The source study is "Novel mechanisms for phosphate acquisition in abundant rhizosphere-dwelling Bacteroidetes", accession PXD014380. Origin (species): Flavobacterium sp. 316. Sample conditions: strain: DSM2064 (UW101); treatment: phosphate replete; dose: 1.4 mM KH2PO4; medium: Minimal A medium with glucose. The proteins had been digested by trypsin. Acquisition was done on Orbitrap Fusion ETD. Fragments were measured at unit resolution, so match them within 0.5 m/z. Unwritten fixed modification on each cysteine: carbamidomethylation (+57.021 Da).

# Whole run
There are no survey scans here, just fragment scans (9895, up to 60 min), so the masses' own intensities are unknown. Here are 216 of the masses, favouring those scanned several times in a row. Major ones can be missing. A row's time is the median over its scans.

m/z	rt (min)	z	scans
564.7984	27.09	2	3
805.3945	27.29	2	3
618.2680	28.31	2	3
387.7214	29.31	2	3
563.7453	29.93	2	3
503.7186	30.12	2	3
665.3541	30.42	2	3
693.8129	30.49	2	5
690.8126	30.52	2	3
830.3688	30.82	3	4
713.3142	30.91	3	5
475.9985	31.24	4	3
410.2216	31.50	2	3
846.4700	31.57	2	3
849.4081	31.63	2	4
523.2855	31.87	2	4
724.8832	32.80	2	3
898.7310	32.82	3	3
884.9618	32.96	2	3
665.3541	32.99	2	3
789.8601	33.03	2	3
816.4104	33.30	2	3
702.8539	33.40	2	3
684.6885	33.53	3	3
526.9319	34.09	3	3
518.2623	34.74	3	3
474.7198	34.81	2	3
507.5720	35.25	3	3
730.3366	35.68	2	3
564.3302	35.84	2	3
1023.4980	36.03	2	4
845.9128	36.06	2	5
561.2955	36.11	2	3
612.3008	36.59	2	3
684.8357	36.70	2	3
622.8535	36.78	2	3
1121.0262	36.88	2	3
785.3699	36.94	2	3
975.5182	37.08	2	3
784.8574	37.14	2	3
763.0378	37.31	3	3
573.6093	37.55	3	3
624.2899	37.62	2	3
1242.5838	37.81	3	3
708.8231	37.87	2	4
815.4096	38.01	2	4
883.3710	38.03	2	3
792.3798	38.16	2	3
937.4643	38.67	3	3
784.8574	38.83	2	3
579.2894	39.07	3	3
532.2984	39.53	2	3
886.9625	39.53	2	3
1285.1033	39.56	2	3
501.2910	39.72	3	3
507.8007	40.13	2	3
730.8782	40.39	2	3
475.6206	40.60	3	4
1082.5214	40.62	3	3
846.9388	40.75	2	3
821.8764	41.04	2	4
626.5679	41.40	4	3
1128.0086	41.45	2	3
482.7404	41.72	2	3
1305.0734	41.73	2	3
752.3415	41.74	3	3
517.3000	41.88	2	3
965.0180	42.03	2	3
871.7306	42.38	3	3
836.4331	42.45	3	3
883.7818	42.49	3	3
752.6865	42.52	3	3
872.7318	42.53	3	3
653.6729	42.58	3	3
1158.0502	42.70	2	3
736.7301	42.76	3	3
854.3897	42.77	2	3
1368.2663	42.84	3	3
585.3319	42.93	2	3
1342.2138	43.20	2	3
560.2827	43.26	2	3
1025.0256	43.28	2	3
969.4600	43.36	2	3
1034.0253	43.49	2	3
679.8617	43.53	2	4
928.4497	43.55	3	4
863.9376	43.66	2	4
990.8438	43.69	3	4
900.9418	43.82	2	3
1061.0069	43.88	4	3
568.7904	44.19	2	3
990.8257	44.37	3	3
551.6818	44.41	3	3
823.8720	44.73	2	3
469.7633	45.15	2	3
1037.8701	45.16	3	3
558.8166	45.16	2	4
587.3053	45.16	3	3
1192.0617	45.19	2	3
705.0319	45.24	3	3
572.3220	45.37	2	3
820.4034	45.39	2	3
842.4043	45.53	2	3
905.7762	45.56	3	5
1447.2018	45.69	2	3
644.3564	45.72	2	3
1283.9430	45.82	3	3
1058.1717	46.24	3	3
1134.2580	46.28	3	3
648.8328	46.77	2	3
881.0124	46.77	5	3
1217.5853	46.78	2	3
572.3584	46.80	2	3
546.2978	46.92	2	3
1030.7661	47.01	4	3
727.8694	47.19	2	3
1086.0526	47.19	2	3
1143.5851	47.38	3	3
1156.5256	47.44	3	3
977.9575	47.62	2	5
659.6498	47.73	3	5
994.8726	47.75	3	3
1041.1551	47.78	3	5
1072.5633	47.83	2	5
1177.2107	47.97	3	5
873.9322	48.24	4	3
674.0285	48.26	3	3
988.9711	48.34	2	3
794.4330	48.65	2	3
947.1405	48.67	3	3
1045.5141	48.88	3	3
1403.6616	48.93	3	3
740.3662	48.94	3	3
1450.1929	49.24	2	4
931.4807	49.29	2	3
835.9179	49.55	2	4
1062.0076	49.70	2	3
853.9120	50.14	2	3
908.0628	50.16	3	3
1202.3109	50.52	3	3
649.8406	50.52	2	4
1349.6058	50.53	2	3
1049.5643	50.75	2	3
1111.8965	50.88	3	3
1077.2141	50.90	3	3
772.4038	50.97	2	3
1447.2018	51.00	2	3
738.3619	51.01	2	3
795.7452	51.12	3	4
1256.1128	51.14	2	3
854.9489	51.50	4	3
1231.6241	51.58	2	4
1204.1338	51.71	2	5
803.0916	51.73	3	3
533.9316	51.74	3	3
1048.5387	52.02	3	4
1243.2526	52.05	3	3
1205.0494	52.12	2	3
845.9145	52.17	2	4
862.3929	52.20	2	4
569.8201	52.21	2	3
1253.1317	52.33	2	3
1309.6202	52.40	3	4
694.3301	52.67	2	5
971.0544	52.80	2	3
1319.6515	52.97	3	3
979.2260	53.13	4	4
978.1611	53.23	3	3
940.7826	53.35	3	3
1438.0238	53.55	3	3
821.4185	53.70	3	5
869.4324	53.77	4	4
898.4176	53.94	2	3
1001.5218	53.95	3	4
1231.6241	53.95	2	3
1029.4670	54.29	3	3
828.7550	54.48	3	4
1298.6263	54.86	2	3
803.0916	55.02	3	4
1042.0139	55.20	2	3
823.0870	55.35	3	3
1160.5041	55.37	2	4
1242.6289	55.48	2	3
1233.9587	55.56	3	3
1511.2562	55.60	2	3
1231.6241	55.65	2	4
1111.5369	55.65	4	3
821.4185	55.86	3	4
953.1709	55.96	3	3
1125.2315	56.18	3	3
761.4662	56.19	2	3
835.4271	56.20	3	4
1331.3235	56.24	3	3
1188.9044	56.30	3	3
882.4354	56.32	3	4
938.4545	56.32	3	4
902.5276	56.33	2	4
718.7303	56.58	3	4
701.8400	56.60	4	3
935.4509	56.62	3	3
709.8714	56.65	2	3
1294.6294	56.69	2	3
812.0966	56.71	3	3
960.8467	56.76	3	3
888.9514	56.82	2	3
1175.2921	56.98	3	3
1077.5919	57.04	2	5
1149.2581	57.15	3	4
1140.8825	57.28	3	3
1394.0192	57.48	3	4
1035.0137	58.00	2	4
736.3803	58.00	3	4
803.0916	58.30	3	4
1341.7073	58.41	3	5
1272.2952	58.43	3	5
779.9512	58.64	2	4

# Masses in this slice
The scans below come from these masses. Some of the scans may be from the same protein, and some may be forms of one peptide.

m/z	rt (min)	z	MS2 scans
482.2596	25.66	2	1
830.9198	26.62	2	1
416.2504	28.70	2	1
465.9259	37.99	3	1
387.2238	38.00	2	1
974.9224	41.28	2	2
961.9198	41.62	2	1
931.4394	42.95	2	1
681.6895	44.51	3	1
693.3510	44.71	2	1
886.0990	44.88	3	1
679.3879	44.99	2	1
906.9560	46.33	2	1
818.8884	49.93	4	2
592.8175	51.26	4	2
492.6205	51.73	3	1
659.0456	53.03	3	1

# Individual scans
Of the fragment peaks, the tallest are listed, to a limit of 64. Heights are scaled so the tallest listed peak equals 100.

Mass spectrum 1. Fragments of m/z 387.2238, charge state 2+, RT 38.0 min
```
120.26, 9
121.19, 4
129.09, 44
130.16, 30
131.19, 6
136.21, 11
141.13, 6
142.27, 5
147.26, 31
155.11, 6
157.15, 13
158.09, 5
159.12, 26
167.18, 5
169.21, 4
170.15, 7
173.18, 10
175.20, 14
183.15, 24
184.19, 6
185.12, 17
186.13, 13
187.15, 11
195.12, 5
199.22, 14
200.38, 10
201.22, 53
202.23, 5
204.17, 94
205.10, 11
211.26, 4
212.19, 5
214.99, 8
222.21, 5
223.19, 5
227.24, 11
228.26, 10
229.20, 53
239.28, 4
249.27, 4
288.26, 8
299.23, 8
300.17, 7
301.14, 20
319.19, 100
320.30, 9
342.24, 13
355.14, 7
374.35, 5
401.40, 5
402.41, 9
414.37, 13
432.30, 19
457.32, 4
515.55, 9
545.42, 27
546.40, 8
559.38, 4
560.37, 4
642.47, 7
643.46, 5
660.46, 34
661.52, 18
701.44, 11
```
Peptide candidates:
#1 IDLIDGK | secure
Peak assignments:
y1-H2O	129.09
y1	147.26
a2	201.22
y2	204.17
b2-H2O	211.26
b2	229.20
y3	319.19
b3	342.24
y4	432.30
y5	545.42
y5 isotope	546.40
y6-H2O	642.47
y6	660.46
y6 isotope	661.52

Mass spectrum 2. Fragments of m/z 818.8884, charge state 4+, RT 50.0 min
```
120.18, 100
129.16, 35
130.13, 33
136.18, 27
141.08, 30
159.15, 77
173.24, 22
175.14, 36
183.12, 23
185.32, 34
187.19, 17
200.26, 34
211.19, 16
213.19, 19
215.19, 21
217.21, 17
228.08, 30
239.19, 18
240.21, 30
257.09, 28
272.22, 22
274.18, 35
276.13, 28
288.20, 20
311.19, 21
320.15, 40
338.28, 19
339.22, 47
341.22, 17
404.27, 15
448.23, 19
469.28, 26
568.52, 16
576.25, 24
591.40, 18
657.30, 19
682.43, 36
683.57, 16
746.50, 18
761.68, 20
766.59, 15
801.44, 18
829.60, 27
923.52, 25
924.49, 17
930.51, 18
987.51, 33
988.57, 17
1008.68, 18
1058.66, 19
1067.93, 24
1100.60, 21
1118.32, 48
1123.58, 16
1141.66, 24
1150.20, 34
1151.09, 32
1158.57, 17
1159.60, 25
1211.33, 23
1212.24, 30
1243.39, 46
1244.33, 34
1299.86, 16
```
Peptide candidates:
#1 DGFQQVIWTDDATHTKLEEAGTM(ox)NVFFR | secure
Peak assignments:
F immonium	120.18
W immonium	159.15
y1	175.14
b3	320.15
b4	448.23
y3	469.28
b5	576.25
b6-H2O	657.30
y5	682.43
y5 isotope	683.57
y7	930.51
y8	987.51
y8 isotope	988.57
y9	1058.66
y20 2+	1150.20
y21 2+	1243.39
y22 2+	1299.86

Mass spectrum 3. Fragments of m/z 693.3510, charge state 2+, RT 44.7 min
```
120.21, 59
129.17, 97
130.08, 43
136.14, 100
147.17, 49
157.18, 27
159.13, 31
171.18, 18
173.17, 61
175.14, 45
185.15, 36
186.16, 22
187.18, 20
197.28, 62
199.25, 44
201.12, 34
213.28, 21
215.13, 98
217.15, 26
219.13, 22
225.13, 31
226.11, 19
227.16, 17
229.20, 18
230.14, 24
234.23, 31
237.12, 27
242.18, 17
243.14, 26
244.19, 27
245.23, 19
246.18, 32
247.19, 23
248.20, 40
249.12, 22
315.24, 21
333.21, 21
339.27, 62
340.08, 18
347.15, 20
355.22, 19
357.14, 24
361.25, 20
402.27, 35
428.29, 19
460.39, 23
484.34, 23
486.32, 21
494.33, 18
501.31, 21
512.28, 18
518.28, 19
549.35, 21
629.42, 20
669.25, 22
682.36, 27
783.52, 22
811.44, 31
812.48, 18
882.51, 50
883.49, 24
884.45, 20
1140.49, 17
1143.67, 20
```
Peptide candidates:
#1 EINFAESTFVTK | secure
Peak assignments:
F immonium	120.21
y1-H2O	129.17
y1	147.17
a2	215.13
b2-H2O	225.13
y2-H2O	230.14
b2	243.14
y2	248.20
b3-H2O	339.27
y3	347.15
b3	357.14
b4-H2O	486.32
y4	494.33
y6	682.36
y7	811.44
y7 isotope	812.48
y8	882.51
y8 isotope	883.49
y10	1143.67

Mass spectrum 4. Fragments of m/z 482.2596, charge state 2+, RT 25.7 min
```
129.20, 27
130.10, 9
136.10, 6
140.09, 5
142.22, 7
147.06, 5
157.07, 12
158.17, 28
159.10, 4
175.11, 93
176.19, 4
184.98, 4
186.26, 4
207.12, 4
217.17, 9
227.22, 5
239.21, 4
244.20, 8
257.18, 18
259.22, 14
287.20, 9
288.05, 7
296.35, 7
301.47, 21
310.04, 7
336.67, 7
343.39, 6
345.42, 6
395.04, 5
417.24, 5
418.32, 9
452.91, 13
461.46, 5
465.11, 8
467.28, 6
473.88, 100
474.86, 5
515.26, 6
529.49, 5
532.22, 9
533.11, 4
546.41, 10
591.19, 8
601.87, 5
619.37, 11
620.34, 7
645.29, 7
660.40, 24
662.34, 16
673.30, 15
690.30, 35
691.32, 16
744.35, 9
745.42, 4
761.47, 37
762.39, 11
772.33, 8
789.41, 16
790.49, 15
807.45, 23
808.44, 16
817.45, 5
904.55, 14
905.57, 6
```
Peptide candidates:
#1 RFNNSAVR | secure
Peak assignments:
a1	129.20
y1-H2O	157.07
y1-NH3	158.17
y1	175.11
y2-NH3	257.18
b2-NH3	287.20
b3	418.32
b4-NH3	515.26
b4	532.22
b4 isotope	533.11
y5	546.41
b5	619.37
y6	660.40
a6	662.34
b6-NH3	673.30
b6	690.30
b6 isotope	691.32
a7	761.47
b7-NH3	772.33
b7	789.41
y7	807.45

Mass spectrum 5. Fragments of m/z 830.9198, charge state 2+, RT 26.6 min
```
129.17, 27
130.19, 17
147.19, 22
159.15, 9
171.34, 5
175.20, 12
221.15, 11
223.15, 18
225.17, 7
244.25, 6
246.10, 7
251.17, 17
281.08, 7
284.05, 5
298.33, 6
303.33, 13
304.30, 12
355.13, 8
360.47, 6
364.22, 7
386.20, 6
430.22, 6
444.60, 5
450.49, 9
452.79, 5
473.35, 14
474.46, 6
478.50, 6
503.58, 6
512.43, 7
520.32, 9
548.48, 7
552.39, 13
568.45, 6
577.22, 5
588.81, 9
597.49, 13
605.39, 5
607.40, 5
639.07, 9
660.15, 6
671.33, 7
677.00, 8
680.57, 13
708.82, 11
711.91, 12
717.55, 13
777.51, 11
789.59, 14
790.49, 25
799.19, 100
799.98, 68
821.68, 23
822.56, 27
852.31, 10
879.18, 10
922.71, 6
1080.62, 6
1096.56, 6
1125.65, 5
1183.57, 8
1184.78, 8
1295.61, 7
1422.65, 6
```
Peptide candidates:
#1 HIIRGEDTTTSM(ox)GVK | secure
Peak assignments:
y1-H2O	129.17
y1	147.19
a2	223.15
y2	246.10
b2	251.17
y3	303.33
b3	364.22
y4	450.49
y9 2+	478.50
b4 or y5-NH3	520.32
b8	922.71
a10	1096.56

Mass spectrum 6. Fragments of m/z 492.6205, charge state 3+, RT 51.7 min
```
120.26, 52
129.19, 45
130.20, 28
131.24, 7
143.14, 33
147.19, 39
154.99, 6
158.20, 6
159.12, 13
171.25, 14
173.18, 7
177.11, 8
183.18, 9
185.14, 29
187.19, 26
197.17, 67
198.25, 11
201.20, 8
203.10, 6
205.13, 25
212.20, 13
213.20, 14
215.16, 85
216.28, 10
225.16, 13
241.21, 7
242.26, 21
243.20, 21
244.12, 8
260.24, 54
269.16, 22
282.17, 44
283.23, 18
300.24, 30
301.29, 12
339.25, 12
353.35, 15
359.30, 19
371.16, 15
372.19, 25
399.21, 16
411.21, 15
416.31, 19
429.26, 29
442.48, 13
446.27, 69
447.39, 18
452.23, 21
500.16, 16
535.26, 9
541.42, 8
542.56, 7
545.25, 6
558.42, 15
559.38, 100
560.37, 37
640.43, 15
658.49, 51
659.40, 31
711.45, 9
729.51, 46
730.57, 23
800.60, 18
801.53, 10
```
Peptide candidates:
#1 EIFGAGTAAVISVIK | secure
Peak assignments:
F immonium	120.26
y1-H2O	129.19
y1	147.19
a2	215.16
b2-H2O	225.16
y2-H2O	242.26
b2	243.20
y2	260.24
y3	359.30
b3-H2O	372.19
b4-H2O or y4-NH3	429.26
y4	446.27
y4 isotope	447.39
y5-H2O	541.42
y5	559.38
y5 isotope	560.37
y6-H2O	640.43
y6	658.49
y7	729.51
y7 isotope	730.57
y8	800.60
y8 isotope	801.53

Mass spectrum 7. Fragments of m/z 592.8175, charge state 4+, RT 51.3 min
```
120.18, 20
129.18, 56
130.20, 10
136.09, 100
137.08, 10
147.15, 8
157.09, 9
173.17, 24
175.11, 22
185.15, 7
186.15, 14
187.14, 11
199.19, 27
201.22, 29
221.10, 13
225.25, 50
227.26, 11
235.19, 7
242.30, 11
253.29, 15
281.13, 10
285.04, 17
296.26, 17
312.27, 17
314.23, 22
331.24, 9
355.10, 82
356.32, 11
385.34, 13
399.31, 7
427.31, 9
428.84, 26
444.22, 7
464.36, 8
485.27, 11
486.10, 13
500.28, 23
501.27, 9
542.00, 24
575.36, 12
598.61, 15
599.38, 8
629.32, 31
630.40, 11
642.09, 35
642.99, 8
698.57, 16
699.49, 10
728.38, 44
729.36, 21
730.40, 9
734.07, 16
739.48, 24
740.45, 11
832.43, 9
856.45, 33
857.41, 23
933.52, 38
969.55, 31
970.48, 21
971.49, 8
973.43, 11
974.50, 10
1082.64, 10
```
Peptide candidates:
#1 GKYDQFYALSLILKVEGMHR | secure
Peak assignments:
F immonium	120.18
Y immonium	136.09
y1-H2O or y2 2+	157.09
y1	175.11
b2	186.15
y2	312.27
b3-H2O	331.24
y10 3+	399.31
b4	464.36
y8 2+	485.27
y4	500.28
y4 isotope	501.27
y10 2+	598.61
y5	629.32
y5 isotope	630.40
y11 2+	642.09
y12 2+	698.57
y6	728.38
y6 isotope	729.36
y13 2+	734.07
b6	739.48
b6 isotope	740.45
y7	856.45
y7 isotope	857.41
y8	969.55
y8 isotope	970.48
b8	973.43
y9	1082.64

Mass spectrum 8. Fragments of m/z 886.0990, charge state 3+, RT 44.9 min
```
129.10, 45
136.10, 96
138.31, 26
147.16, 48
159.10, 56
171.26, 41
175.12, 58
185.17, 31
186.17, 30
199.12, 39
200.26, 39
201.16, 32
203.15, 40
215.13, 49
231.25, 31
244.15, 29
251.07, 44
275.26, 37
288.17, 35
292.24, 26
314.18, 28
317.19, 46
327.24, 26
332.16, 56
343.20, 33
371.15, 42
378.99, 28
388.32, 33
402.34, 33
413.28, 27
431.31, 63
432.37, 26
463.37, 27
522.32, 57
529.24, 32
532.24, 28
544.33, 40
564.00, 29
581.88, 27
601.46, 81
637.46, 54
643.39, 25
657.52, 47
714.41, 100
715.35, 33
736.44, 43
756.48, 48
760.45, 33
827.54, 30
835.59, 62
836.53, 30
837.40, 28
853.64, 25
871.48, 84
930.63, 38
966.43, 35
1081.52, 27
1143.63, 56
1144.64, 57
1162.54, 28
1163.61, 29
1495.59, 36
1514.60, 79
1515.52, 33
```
Peptide candidates:
#1 GHHVILVDYQPTSENMVVDFAER | secure
Peak assignments:
Y immonium	136.10
y1	175.12
b3-H2O	314.18
b3	332.16
b7 2+	378.99
b4-H2O	413.28
b4	431.31
b4 isotope	432.37
y4	522.32
b5	544.33
b10 2+	581.88
y5	637.46
b6	657.52
y6	736.44
b7	756.48
y7	835.59
y7 isotope	836.53
b8-H2O	853.64
b8	871.48
y8	966.43
b10-H2O	1144.64
b10	1162.54

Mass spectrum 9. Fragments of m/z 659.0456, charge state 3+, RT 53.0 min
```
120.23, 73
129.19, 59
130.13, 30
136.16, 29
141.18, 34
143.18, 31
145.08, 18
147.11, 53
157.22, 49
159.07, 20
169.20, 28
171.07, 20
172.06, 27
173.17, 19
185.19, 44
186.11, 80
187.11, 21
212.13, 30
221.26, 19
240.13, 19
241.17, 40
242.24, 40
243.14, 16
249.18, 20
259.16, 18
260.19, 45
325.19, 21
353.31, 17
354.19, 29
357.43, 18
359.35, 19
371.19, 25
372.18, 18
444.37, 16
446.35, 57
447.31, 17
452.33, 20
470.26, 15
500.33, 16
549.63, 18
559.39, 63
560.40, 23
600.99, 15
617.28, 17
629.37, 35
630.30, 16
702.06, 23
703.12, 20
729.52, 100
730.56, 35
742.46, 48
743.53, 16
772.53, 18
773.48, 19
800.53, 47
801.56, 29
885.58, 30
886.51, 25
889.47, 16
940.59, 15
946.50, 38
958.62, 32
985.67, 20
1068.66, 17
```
Relative to scan 6, the neutral mass is about 499.28 Da heavier. Shared peaks include that scan's y1, y2, y3, y4, y5, y7 and y8. Shifted by that mass: scan 6's b2 to 742.46 (b7 here).
Peptide candidates:
#1 NGSLKEIFGAGTAAVISVIK | secure
Peak assignments:
F immonium	120.23
y1-H2O	129.19
y1	147.11
b2	172.06
y2-H2O	242.24
b3	259.16
y2	260.19
b4-H2O	354.19
y3	359.35
y4	446.35
y4 isotope	447.31
b5	500.33
y5	559.39
y5 isotope	560.40
y13 2+	617.28
b6	629.37
b6 isotope	630.30
y7	729.52
y7 isotope	730.56
b7	742.46
b7 isotope	743.53
y8	800.53
y8 isotope	801.56
b8	889.47
y10-H2O	940.59
b9	946.50
y10	958.62
y12-H2O	1068.66

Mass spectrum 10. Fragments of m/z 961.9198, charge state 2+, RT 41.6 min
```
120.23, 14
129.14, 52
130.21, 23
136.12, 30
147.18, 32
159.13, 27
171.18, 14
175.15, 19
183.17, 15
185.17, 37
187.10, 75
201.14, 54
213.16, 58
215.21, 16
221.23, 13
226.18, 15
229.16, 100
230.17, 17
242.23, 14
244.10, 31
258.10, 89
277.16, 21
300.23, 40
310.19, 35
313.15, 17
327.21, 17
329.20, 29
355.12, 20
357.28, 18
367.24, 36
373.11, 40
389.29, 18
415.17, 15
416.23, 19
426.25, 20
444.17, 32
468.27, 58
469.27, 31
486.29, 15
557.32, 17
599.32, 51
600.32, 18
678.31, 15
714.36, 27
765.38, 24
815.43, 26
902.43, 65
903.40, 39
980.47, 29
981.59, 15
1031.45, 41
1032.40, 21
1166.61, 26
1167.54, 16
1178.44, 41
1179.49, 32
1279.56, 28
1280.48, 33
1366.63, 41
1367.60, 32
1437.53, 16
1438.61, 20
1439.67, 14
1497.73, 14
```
Peptide candidates: unknown

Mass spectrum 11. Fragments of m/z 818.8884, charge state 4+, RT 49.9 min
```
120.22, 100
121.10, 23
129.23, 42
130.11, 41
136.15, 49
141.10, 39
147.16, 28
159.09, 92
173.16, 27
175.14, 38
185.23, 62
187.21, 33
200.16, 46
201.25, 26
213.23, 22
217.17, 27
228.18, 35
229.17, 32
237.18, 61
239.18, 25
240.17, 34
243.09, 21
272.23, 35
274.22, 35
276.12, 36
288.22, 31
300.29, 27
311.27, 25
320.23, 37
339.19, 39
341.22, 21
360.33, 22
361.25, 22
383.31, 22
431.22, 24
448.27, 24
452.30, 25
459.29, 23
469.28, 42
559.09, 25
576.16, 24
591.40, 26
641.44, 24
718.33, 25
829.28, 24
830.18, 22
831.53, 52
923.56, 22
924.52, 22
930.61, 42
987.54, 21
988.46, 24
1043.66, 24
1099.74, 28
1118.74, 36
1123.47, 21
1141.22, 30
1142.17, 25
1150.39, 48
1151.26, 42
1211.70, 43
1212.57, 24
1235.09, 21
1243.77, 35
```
Same precursor as scan 2 and at about the same time. The peaks in common include scan 2's b3, b4, b5, y1, y3, y7, y8 and y20 2+.
Peptide candidates:
#1 DGFQQVIWTDDATHTKLEEAGTM(ox)NVFFR | secure
Peak assignments:
F immonium	120.22
W immonium	159.09
b2	173.16
y1	175.14
b3	320.23
b4-NH3	431.22
b4	448.27
y3-NH3	452.30
y3	469.28
b5	576.16
y6 or y21 3+	829.28
y7	930.61
y8	987.54
b18 2+	1043.66
y20-H2O 2+	1141.22
y20 2+	1150.39

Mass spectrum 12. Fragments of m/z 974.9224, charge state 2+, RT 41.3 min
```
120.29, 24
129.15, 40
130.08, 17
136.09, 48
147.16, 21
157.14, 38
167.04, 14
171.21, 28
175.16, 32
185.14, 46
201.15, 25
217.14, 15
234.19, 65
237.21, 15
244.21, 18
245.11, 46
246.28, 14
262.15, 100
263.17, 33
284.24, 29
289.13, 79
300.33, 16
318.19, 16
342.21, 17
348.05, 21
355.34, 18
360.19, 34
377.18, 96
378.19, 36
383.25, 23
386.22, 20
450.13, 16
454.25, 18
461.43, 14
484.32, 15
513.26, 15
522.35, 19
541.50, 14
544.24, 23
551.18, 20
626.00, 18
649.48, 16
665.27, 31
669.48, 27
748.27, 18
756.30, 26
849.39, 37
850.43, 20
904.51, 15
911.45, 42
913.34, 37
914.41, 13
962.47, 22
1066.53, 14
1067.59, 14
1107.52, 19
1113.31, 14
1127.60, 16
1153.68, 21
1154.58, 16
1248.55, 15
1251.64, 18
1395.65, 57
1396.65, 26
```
Peptide candidates: none found

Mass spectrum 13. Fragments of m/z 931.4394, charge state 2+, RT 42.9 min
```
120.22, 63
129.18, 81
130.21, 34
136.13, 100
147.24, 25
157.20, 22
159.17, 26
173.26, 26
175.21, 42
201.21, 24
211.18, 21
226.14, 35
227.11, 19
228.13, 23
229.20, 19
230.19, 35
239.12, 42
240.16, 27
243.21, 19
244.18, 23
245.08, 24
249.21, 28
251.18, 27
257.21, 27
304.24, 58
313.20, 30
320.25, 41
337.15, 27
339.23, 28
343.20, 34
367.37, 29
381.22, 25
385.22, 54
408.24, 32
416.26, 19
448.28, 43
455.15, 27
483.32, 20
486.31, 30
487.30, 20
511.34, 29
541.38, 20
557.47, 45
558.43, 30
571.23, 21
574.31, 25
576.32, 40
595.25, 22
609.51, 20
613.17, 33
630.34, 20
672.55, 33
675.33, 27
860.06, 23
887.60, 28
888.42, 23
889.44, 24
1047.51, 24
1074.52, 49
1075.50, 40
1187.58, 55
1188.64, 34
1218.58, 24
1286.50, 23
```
Against scan 2, this peptide measures about 1410.66 Da lighter. Recurring here: that scan's b3, b4 and b5.
Peptide candidates:
#1 DGFQQVIWTDDATHTK | secure
Peak assignments:
F immonium	120.22
y1-H2O	129.18
y1	147.24
W immonium	159.17
b2	173.26
b3	320.25
y3	385.22
b4	448.28
y4	486.31
y5	557.47
b5	576.32
y6	672.55
b6	675.33
y9	1074.52
y10	1187.58
y10 isotope	1188.64
y11	1286.50

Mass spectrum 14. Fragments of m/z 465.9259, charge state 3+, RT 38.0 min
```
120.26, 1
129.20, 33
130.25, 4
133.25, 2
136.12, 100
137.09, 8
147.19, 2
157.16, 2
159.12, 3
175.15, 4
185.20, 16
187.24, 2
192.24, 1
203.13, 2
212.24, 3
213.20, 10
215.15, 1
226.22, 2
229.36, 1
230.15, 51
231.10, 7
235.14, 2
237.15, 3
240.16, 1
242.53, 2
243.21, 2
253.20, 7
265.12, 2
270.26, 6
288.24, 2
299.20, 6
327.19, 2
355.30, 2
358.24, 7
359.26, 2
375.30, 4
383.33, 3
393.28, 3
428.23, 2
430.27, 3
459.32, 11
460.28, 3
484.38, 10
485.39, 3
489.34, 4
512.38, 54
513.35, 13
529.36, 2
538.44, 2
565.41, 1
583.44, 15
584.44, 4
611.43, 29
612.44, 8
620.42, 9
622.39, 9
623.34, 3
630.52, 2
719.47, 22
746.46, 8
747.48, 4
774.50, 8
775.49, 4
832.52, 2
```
Peptide candidates:
#1 LRLEVYYTKPN | secure
Peak assignments:
Y immonium	136.12
y2-NH3	213.20
y2	230.15
b2-NH3	253.20
b2	270.26
a3	355.30
y3	358.24
y3 isotope	359.26
b3	383.33
y6 2+	393.28
y4	459.32
y4 isotope	460.28
a4	484.38
b4	512.38
b4 isotope	513.35
b5	611.43
b5 isotope	612.44
y5	622.39
y5 isotope	623.34
b6	774.50
b6 isotope	775.49

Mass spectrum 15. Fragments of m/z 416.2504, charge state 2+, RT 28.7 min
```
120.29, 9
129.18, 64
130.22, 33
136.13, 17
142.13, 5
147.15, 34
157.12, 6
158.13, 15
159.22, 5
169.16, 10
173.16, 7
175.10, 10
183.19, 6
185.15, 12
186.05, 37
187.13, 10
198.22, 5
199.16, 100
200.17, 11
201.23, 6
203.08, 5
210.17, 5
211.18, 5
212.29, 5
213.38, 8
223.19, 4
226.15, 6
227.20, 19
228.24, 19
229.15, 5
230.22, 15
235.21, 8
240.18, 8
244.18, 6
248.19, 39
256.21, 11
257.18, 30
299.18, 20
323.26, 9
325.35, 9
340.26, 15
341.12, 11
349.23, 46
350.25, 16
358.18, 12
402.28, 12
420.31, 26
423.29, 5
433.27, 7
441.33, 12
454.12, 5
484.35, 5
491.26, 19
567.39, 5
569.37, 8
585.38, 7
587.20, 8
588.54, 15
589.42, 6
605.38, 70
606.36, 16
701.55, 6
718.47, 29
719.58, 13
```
Peptide candidates:
#1 ILNAATTK | secure
Peak assignments:
y1-H2O	129.18
y1	147.15
a2	199.16
b2	227.20
y2-H2O	230.22
y2	248.19
b3-H2O	323.26
y3	349.23
y3 isotope	350.25
y4-H2O	402.28
y4	420.31
y5	491.26
b6-NH3	567.39
y6	605.38
y6 isotope	606.36
y7	718.47
y7 isotope	719.58

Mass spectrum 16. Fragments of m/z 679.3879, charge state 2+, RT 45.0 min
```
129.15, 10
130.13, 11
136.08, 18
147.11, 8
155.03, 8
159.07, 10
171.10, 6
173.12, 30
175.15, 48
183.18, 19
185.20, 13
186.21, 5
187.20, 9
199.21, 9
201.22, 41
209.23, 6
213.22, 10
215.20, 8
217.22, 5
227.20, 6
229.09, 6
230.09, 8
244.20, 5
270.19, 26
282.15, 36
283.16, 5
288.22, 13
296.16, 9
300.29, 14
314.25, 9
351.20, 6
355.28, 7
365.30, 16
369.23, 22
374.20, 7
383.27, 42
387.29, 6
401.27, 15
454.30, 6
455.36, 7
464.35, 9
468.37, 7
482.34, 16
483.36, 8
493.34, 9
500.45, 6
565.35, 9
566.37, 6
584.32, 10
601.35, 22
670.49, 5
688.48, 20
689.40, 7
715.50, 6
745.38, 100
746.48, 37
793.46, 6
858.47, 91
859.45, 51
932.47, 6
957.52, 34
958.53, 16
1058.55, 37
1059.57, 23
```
Peptide candidates:
#1 LSVTVIGSPITDR | secure
Peak assignments:
a2	173.12
y1	175.15
b2-H2O	183.18
b2	201.22
b3-H2O	282.15
b3	300.29
y3-NH3	374.20
b4-H2O	383.27
b4	401.27
b5-H2O	482.34
b5	500.45
y5-NH3	584.32
y5	601.35
y6	688.48
y6 isotope	689.40
y7	745.38
y7 isotope	746.48
y8	858.47
y8 isotope	859.45
y9	957.52
y9 isotope	958.53
y10	1058.55
y10 isotope	1059.57

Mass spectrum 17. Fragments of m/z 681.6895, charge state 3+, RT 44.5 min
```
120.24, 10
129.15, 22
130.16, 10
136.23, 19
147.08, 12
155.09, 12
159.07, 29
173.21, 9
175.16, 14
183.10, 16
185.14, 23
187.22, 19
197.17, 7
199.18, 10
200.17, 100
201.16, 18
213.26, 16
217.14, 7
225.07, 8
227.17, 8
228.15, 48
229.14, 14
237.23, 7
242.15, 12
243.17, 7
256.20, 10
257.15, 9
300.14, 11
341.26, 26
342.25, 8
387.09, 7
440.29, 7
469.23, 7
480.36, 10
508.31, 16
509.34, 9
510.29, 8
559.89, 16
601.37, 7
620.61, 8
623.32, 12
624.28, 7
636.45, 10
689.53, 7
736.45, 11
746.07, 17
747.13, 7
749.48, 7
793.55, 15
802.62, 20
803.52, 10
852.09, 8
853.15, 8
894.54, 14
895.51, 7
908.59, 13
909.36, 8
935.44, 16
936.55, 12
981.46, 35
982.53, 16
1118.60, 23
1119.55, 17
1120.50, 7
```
Peptide candidates:
#1 NILVIGSEVHSTGLDMTTR | secure
Peak assignments:
y1	175.16
a2	200.17
b2	228.15
b3	341.26
b4	440.29
y4	508.31
y10 2+	559.89
y5	623.32
y6	736.45
y14 2+	746.07
y7 or y15-H2O 2+	793.55
y15 2+	802.62
y16 2+	852.09
y8	894.54
y8 isotope	895.51
y17 2+ or b9-NH3	908.59
y9	981.46
y9 isotope	982.53
y10	1118.60
y10 isotope	1119.55

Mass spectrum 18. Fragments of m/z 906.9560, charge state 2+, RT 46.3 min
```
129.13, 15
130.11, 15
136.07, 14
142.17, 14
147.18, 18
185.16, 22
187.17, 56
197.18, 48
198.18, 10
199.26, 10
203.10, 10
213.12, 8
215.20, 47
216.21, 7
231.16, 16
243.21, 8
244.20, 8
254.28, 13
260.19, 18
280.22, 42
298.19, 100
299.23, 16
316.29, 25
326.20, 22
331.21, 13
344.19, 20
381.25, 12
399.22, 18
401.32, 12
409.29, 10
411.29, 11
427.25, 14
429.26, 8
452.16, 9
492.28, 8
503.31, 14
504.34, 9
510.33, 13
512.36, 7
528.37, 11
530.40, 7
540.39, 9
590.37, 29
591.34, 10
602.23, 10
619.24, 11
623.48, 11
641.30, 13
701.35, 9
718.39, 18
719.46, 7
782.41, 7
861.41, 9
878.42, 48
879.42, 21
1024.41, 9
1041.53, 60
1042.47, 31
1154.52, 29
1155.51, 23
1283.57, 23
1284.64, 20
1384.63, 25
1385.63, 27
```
Peptide candidates: not identified

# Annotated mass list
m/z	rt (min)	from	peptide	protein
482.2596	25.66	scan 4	RFNNSAVR	Branched-chain-amino-acid aminotransferase (A0A444W5E2)
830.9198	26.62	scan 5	HIIRGEDTTTSM(ox)GVK	Beta-ketoacyl-[acyl-carrier-protein] synthase III (A0AAC9GIB4)
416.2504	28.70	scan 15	ILNAATTK	DUF4270 domain-containing protein (A0AAC9CZ60)
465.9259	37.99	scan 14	LRLEVYYTKPN	a variant or close relative of DUF4270 domain-containing protein (A0AAC9CZ60)
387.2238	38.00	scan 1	IDLIDGK	Nicotinamide phosphoribosyltransferase (A0AAC9GJ76)
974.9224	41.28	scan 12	unknown	-
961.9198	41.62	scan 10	unknown	-
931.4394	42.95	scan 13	DGFQQVIWTDDATHTK	Branched-chain-amino-acid aminotransferase (A0A444W5E2)
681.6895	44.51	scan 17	NILVIGSEVHSTGLDMTTR	Beta-ketoacyl-[acyl-carrier-protein] synthase III (A0AAC9GIB4)
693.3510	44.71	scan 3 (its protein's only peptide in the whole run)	EINFAESTFVTK	phzF (rests on one peptide)
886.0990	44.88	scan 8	GHHVILVDYQPTSENMVVDFAER	6-carboxy-5,6,7,8-tetrahydropterin synthase (A0A444W0C0)
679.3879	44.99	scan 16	LSVTVIGSPITDR	6-carboxy-5,6,7,8-tetrahydropterin synthase (A0A444W0C0)
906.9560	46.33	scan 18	unknown	-
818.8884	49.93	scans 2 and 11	DGFQQVIWTDDATHTKLEEAGTM(ox)NVFFR	Branched-chain-amino-acid aminotransferase (A0A444W5E2)
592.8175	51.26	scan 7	GKYDQFYALSLILKVEGMHR	Susd and RagB outer membrane lipoprotein (A0AAC9GIZ0)
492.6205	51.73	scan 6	EIFGAGTAAVISVIK	Branched-chain-amino-acid aminotransferase (A0A444W5E2)
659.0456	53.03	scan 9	NGSLKEIFGAGTAAVISVIK	Branched-chain-amino-acid aminotransferase (A0A444W5E2)

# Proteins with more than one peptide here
- Scans 2, 4, 6, 9, 11 and 13: 5 peptides of Branched-chain-amino-acid aminotransferase (NU08_0353, A0A444W5E2, Flavobacterium anhuiense). These scans cover residues 98-105, 215-242 and 292-311 of its 356 residues.
- Scans 5 and 17: 2 peptides of Beta-ketoacyl-[acyl-carrier-protein] synthase III (fabH_3, A0AAC9GIB4, Flavobacterium anhuiense). These scans cover residues 45-59 and 135-153 of its 335 residues.
- Scans 8 and 16: 2 peptides of 6-carboxy-5,6,7,8-tetrahydropterin synthase (NU08_1607, A0A444W0C0, Flavobacterium anhuiense). These scans cover residues 35-47 and 96-118 of its 150 residues.
- Scans 14 and 15: 2 peptides of DUF4270 domain-containing protein (BB050_01756, A0AAC9CZ60, Flavobacterium anhuiense) or of its close relatives.